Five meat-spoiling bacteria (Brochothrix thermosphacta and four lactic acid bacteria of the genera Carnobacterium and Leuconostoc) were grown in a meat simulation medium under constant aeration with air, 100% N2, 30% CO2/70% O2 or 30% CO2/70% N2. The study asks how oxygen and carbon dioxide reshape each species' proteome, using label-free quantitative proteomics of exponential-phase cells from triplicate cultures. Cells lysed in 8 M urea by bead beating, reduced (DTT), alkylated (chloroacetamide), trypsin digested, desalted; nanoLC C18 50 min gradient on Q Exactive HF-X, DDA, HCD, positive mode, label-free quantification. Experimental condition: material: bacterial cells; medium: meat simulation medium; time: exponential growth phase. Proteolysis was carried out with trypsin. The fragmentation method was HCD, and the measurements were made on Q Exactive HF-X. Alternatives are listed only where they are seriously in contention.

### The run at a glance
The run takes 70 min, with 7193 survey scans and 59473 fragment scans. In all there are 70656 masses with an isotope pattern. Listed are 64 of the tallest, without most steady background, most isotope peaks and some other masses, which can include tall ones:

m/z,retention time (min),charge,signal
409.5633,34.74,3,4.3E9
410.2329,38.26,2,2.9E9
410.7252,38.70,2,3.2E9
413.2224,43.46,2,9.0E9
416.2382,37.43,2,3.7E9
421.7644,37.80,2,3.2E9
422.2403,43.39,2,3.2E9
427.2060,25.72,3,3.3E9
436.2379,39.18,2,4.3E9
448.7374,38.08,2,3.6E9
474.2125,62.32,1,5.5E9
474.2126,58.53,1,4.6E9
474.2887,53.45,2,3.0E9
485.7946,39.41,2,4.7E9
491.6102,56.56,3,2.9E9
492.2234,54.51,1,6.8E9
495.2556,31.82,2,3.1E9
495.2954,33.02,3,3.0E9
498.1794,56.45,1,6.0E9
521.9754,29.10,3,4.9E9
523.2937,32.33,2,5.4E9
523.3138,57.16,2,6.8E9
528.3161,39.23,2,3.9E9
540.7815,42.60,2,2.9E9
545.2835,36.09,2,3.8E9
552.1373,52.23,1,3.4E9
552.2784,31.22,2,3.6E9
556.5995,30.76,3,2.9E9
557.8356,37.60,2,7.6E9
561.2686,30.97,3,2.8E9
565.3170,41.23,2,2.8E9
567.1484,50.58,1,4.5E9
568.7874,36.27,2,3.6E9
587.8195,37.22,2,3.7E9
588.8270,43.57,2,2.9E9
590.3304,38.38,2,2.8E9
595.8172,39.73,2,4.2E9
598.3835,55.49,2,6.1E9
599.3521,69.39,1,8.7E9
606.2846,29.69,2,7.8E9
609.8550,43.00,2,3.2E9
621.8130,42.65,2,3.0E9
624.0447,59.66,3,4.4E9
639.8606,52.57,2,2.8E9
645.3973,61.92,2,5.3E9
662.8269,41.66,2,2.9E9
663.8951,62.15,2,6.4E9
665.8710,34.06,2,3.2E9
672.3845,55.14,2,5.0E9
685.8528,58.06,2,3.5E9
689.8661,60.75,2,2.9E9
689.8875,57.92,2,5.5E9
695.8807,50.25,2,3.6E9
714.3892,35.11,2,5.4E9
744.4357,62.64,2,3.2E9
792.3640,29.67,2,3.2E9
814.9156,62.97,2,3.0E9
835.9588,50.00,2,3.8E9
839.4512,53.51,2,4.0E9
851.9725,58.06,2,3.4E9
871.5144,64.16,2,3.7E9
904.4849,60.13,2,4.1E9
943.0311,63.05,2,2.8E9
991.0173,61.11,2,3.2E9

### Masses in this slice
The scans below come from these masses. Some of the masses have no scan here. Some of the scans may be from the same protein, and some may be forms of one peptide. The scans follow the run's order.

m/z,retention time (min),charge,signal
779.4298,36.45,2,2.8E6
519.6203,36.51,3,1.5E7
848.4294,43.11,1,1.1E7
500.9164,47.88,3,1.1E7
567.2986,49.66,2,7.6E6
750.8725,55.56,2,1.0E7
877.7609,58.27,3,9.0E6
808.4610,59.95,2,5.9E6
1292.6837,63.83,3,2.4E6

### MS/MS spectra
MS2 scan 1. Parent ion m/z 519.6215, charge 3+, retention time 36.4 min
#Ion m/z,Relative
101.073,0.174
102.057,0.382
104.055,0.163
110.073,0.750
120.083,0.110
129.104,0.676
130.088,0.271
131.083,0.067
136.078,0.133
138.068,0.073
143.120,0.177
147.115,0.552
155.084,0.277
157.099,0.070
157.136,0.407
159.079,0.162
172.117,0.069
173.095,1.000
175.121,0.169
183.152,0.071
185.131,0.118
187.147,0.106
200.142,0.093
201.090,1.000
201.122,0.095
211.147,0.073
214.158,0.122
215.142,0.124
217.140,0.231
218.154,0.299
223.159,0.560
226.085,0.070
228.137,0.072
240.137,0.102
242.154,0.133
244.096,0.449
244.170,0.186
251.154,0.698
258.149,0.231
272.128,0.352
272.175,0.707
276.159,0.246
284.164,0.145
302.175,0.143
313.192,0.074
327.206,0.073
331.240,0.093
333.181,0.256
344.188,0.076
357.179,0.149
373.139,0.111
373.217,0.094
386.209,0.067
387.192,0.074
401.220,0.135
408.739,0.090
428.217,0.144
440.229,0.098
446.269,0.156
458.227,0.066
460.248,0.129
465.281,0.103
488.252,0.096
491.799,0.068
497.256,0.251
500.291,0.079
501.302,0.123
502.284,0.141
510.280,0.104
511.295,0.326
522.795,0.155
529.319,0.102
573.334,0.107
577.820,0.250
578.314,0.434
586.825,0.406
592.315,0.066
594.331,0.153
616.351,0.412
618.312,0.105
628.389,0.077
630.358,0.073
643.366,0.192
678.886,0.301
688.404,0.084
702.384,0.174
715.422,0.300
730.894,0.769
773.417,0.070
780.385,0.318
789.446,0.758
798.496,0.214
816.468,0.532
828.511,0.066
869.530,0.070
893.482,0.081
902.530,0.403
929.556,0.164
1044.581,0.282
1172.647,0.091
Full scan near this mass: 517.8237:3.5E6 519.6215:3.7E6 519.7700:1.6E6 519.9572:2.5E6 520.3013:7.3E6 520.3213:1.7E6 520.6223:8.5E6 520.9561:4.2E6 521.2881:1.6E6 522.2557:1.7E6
Peak assignments:
101.073,immonium Q
102.057,immonium E
173.095,a2
175.121,y1
201.090,b2
272.128,b3
272.175,y2
313.192,internal AIQ
357.179,internal IQD
401.220,y3
408.739,y7(2+)
428.217,internal AIQD
465.281,y8(2+)
522.795,y9(2+)
529.319,y4
577.820,y10-H2O(2+)
578.314,y10-NH3(2+)
586.825,y10(2+)
616.351,y5
643.366,y11(2+)
678.886,y12(2+)
715.422,y6
816.468,y7
929.556,y8
1044.581,y9
1172.647,y10
Proposed peptide: AEAIQDITVSKEPR, secure, 99%
Protein: DNA repair protein RadA (radA, A0A5F0MG94)

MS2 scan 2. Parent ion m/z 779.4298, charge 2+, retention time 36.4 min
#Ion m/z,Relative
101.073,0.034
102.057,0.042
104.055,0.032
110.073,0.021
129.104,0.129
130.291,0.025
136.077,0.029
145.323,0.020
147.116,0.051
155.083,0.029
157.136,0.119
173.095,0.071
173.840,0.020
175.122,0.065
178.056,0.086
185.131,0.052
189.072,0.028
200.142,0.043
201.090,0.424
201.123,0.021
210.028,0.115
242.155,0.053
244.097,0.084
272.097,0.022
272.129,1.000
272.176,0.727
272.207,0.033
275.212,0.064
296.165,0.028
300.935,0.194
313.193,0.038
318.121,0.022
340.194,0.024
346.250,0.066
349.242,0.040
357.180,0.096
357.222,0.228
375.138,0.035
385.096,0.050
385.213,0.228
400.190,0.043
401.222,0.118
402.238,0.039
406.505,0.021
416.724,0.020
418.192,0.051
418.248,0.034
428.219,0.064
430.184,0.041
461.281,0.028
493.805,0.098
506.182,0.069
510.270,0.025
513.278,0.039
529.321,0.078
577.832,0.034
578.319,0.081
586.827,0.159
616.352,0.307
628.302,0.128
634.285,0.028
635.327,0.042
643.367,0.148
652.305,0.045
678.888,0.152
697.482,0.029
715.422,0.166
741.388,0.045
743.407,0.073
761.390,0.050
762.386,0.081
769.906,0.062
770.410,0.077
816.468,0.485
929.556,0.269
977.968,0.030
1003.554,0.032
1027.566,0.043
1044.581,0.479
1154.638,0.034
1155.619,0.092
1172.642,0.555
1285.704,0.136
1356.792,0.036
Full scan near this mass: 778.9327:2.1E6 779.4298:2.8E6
Peak assignments:
101.073,immonium Q
102.057,immonium E
157.136,internal AI-CO
173.095,a2
175.122,y1
185.131,internal AI
201.090,b2
242.155,internal IQ
244.097,internal QD
272.129,b3
272.176,y2
313.193,internal AIQ
357.180,internal IQD
385.213,b4
401.222,y3
428.219,internal AIQD
513.278,b5
529.321,y4
578.319,y10-NH3(2+)
586.827,y10(2+)
616.352,y5
628.302,b6
643.367,y11(2+)
678.888,y12(2+)
715.422,y6
741.388,b7
743.407,y13(2+)
770.410,precursor-NH3(2+)
816.468,y7
929.556,y8
1027.566,y9-NH3
1044.581,y9
1154.638,y10-H2O
1155.619,y10-NH3
1172.642,y10
Proposed peptide: AEAIQDITVSKEPR as its M+1 isotope, secure, 99%
Protein: DNA repair protein RadA (radA, A0A5F0MG94)

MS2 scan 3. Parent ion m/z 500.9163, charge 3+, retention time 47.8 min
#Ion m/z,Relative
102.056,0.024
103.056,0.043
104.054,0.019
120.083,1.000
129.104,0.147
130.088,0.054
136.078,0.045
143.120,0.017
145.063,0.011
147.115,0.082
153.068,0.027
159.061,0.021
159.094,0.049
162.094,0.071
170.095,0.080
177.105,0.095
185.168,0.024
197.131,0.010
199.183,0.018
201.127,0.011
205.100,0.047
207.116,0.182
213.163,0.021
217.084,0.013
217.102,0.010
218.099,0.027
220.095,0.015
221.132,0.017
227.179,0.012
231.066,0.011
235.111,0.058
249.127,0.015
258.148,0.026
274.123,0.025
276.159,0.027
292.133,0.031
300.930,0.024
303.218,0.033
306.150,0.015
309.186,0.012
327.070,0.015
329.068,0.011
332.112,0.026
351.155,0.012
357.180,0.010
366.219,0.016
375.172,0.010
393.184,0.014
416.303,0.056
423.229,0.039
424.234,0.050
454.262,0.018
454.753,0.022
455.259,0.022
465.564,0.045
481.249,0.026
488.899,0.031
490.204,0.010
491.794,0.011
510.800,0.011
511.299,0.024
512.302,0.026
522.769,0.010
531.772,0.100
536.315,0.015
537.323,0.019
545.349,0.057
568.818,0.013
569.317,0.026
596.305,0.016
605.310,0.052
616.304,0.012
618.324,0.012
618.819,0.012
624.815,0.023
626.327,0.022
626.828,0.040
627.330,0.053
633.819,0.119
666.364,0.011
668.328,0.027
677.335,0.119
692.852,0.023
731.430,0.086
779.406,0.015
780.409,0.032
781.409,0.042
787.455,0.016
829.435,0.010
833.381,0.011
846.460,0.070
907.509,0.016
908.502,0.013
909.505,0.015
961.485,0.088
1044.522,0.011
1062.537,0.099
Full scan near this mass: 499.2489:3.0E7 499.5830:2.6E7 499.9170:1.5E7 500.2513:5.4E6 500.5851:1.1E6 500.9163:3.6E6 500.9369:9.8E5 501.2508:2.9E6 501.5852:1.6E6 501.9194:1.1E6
Peak assignments:
102.056,immonium E
104.054,immonium M
120.083,immonium F
177.105,a2
205.100,b2
274.123,b3-H2O
292.133,b3
357.180,internal NEI
375.172,b4-H2O
393.184,b4
424.234,y7-H2O(2+)
490.204,b5-NH3
596.305,y10-H2O(2+)
605.310,y10(2+)
668.328,y12-H2O(2+)
677.335,y12(2+)
Proposed peptide: FGSTNEIGIFEMR, favoured, 70%; something else, outside chance, 30%
Protein: DNA repair protein RadA (radA, A0A5F0MG94), if the peptide is right

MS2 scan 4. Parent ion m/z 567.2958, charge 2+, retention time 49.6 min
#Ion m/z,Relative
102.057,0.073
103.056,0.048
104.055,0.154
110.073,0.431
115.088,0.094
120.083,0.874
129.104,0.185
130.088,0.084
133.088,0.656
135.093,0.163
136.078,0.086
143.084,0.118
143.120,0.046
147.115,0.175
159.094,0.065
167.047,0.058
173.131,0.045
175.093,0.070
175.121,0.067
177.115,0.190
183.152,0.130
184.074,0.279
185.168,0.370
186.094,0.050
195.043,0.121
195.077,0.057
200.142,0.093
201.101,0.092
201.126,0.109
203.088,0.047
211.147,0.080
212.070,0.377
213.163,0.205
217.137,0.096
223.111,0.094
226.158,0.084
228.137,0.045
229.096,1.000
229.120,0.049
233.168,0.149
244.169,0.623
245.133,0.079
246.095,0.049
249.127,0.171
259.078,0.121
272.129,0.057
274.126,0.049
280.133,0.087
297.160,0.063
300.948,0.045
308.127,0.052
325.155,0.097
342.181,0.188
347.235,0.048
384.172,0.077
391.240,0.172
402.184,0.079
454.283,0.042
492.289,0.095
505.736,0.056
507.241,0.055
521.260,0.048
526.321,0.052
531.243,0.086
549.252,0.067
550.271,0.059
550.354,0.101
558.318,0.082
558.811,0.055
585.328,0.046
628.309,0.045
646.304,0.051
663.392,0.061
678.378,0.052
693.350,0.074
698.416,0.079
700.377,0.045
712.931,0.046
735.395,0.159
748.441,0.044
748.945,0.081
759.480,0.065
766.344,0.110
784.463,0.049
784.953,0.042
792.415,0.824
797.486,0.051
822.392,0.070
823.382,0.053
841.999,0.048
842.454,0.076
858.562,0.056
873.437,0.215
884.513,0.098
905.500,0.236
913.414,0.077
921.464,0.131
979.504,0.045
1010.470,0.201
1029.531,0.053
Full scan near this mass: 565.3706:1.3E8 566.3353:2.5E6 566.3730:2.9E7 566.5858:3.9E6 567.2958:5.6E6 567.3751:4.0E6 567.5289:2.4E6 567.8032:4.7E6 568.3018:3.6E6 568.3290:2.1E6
Peak assignments:
120.083,immonium F
129.104,y1-H2O
130.088,y1-NH3
147.115,y1
159.094,immonium W
201.101,a2
212.070,b2-NH3
226.158,y2-H2O
228.137,internal IGG
229.096,b2
244.169,y2
325.155,b3-NH3
342.181,b3
391.240,y3
402.184,internal GGWT
492.289,y4
735.395,y6
792.415,y7
905.500,y8
Proposed peptide: NNIGGWTFPK, probable, 90%
Protein: DNA repair protein RadA (radA, A0A5F0MG94)

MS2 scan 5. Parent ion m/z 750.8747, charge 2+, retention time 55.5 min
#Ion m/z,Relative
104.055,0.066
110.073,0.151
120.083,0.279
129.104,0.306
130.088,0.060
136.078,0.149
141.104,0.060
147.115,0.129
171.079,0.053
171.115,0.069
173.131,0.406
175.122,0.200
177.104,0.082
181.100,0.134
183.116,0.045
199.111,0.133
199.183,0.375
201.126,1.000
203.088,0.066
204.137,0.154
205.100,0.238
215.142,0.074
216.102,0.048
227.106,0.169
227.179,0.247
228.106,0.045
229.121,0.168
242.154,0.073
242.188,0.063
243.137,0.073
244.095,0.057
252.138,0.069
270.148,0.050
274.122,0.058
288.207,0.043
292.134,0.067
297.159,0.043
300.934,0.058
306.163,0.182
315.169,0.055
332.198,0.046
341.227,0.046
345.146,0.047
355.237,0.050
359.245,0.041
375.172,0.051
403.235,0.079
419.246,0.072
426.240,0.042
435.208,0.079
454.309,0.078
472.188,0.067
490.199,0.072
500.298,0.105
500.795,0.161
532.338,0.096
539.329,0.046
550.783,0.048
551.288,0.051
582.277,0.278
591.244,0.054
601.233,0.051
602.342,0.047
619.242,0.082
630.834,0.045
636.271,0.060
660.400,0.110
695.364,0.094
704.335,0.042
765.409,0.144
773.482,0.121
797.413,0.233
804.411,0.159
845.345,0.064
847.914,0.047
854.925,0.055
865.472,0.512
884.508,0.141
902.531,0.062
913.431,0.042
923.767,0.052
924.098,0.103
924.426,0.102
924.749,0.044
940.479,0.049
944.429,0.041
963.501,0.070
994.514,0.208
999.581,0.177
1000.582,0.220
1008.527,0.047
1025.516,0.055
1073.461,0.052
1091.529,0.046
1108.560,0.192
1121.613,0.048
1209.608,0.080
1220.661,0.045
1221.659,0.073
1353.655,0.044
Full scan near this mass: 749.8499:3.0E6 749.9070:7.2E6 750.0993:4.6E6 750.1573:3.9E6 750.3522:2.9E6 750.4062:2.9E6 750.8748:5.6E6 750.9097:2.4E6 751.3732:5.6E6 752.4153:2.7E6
Peak assignments:
104.055,immonium M
120.083,immonium F
175.122,y1
177.104,a2
205.100,b2
274.122,b3-H2O
292.134,b3
306.163,y2
345.146,internal TNE
375.172,b4-H2O
435.208,y3
490.199,b5-NH3
582.277,y4
619.242,b6-NH3
636.271,b6
695.364,y5
865.472,y7
994.514,y8
1091.529,y9-NH3
1108.560,y9
1209.608,y10
1353.655,y12
Proposed peptide: FGSTNEIGIFEMR, secure, 99%
Protein: DNA repair protein RadA (radA, A0A5F0MG94)
Likely co-fragmented peptide: IIVGATHENDKGYDLTPTAPELQLMLR [z=4] - b2 227.179, y2 288.207, y3 419.246, b5 454.309, y4 532.338, y5 660.400, y6 773.482, y7 902.531, y8 999.581

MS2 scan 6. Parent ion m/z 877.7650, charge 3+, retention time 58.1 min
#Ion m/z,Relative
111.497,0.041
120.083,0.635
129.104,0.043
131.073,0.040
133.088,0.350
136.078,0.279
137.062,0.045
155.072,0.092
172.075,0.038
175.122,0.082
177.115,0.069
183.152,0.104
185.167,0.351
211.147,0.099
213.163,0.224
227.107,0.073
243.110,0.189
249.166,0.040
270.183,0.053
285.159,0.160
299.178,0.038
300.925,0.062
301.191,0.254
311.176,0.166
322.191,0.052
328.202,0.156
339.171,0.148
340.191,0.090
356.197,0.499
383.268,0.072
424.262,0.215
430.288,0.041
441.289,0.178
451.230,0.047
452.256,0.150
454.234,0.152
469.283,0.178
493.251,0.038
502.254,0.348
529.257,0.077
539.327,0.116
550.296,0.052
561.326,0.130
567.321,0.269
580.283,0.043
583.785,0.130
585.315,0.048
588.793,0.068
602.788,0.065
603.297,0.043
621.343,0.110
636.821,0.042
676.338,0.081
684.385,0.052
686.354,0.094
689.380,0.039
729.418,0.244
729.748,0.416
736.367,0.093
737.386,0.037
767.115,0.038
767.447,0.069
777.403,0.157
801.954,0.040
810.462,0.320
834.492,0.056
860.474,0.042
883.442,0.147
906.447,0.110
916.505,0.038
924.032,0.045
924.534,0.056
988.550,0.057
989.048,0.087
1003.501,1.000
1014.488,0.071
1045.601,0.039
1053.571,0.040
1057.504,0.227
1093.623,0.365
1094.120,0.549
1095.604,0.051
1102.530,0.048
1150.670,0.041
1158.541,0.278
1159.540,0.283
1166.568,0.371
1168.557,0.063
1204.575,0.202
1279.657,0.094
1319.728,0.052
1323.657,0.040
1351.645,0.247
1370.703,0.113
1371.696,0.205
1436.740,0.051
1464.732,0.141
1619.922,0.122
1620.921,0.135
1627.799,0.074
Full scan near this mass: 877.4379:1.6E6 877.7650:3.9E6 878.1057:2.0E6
Peak assignments:
120.083,immonium F
136.078,immonium Y
175.122,y1
430.288,y4
493.251,y9-H2O(2+)
502.254,y9(2+)
529.257,b10(2+)
561.326,y5
583.785,y10(2+)
602.788,b11(2+)
777.403,y7
906.447,y8
1003.501,y9
1014.488,y18-H2O(2+)
1057.504,b10
1166.568,y10
1204.575,b11
1279.657,y11
1323.657,a12
1351.645,b12
1436.740,a13
1464.732,b13
1627.799,b14
Proposed peptide: ADRLEVNGSDFFIYPETDMAAIR as its M+1 isotope, probable, 90%
Protein: DNA repair protein RadA (radA, A0A5F0MG94)

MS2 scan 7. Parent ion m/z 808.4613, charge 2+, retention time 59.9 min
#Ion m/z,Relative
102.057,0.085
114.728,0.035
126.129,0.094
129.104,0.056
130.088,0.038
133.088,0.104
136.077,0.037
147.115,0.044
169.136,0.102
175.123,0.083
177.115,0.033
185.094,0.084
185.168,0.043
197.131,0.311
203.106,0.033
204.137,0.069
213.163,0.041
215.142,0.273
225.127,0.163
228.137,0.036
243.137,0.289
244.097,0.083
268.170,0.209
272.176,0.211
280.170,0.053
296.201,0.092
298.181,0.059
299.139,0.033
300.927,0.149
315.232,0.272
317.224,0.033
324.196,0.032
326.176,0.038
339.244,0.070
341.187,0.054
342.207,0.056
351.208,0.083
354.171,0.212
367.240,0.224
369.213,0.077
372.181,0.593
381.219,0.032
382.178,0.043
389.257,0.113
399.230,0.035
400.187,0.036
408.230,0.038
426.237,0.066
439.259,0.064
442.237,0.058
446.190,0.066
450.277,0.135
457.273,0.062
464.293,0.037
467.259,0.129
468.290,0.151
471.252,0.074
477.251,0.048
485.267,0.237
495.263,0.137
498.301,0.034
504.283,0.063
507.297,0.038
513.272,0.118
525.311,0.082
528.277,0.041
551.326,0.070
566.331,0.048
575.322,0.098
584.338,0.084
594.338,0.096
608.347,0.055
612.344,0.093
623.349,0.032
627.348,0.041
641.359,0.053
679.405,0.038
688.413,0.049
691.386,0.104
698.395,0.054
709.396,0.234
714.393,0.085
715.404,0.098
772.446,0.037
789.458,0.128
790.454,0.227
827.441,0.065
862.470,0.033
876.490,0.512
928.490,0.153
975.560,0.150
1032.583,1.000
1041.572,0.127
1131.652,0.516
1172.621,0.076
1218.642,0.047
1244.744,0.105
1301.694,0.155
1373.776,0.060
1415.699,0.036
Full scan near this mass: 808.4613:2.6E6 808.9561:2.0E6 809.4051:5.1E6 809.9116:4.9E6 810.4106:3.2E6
Peak assignments:
102.057,a1
175.123,y1
185.168,internal IV-CO
213.163,internal IV
215.142,a2
225.127,b2-H2O
243.137,b2
324.196,internal EIV-H2O
342.207,internal EIV
354.171,b3-H2O
372.181,b3
389.257,y3
399.230,internal EIVG
457.273,a4
467.259,b4-H2O
485.267,b4
504.283,y4
566.331,y11(2+)
575.322,y5
584.338,b5
623.349,b6-H2O
641.359,b6
688.413,y6
789.458,y7
876.490,y8
975.560,y9
1032.583,y10
1131.652,y11
1244.744,y12
1373.776,y13
Proposed peptide: EIEIVGVSTIADTLR, secure, 99%
Protein: DNA repair protein RadA (radA, A0A5F0MG94)
Likely co-fragmented peptide: TTNEMLTEFSFLGK [z=2] - y1 147.115, b2 203.106, y2 204.137, y3 317.224, y4 464.293, y5 551.326, y6 698.395, y7 827.441, y8 928.490, y9 1041.572, y10 1172.621, y12 1415.699

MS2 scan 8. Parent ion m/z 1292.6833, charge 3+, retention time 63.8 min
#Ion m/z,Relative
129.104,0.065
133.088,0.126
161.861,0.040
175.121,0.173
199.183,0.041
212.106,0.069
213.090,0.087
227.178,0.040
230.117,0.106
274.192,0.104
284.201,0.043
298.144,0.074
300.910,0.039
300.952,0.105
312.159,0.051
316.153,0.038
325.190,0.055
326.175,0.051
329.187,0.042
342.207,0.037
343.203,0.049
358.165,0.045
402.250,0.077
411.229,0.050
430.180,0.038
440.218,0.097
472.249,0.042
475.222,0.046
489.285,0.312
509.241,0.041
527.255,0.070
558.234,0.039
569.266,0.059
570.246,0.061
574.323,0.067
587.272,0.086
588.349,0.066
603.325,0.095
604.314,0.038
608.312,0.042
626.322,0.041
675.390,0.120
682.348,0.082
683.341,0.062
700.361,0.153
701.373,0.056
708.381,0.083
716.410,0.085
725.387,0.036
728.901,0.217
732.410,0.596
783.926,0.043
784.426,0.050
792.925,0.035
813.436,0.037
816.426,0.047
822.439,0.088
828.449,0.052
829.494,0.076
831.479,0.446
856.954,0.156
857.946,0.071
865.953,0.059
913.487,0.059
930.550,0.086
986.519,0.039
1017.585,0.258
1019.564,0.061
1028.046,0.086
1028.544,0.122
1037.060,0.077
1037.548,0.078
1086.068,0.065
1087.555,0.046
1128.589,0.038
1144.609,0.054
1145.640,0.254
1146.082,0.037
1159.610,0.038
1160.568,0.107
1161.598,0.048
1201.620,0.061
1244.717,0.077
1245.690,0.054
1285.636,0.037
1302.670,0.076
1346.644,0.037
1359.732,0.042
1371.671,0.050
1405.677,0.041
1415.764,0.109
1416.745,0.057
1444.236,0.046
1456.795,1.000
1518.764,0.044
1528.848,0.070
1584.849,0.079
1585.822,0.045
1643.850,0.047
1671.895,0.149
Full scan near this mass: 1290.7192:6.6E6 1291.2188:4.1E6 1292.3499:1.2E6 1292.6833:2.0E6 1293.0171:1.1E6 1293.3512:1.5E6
Peak assignments:
175.121,y1
199.183,internal II-CO
212.106,b2-H2O
213.090,b2-NH3
227.178,internal II
230.117,b2
274.192,y2
298.144,internal IDS-H2O
312.159,internal PDV
316.153,internal IDS
325.190,b3-H2O
326.175,b3-NH3
329.187,y6-H2O(2+)
342.207,internal IID
343.203,b3
358.165,internal IED
402.250,y3
440.218,internal QPDV
472.249,b4
475.222,internal PDYV
489.285,y4
527.255,internal PDVQS
569.266,b5-H2O
570.246,b5-NH3
587.272,b5
588.349,y5
626.322,internal PDVQSV
675.390,y6
682.348,b6-H2O
683.341,b6-NH3
700.361,b6
708.381,b12(2+)
728.901,y14(2+)
732.410,y7
783.926,y15-H2O(2+)
784.426,y15-NH3(2+)
792.925,y15(2+)
813.436,b14-H2O(2+)
822.439,b14(2+)
828.449,b7
831.479,y8
856.954,b15-H2O(2+)
865.953,b15(2+)
913.487,b16-H2O(2+)
930.550,y9
986.519,b17(2+)
1017.585,y10
1028.046,b18-H2O(2+)
1028.544,b18-NH3(2+)
1037.060,b18(2+)
1145.640,y11
1146.082,b20(2+)
1201.620,b21-NH3(2+)
1244.717,y12
1285.636,b11-NH3
1302.670,b11
1359.732,y13
1415.764,b12
1456.795,y14
1528.848,b13
1584.849,y15
1643.850,b14
1671.895,y16
Proposed peptide: QTIEDIKPDYVIIDSIQTMSQPDVQSVVGSVSQVR as its M+1 isotope, secure, 98%
Protein: DNA repair protein RadA (radA, A0A5F0MG94)

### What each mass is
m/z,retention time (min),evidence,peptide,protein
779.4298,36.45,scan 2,AEAIQDITVSKEPR as its M+1 isotope,radA
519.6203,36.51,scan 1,AEAIQDITVSKEPR,radA
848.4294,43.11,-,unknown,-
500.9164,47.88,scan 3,FGSTNEIGIFEMR (uncertain),"radA, if the peptide is right"
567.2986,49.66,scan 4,NNIGGWTFPK,radA
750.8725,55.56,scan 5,FGSTNEIGIFEMR,radA
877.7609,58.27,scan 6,ADRLEVNGSDFFIYPETDMAAIR as its M+1 isotope,radA
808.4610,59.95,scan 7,EIEIVGVSTIADTLR,radA
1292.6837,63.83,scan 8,QTIEDIKPDYVIIDSIQTMSQPDVQSVVGSVSQVR as its M+1 isotope,radA

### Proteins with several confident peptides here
- Scans 1, 2, 4, 5, 6, 7 and 8: 6 peptides of DNA repair protein RadA (radA, A0A5F0MG94). These scans cover residues 58-71, 137-194, 257-269 and 428-452 of its 458 residues. Scan 3 may belong here too.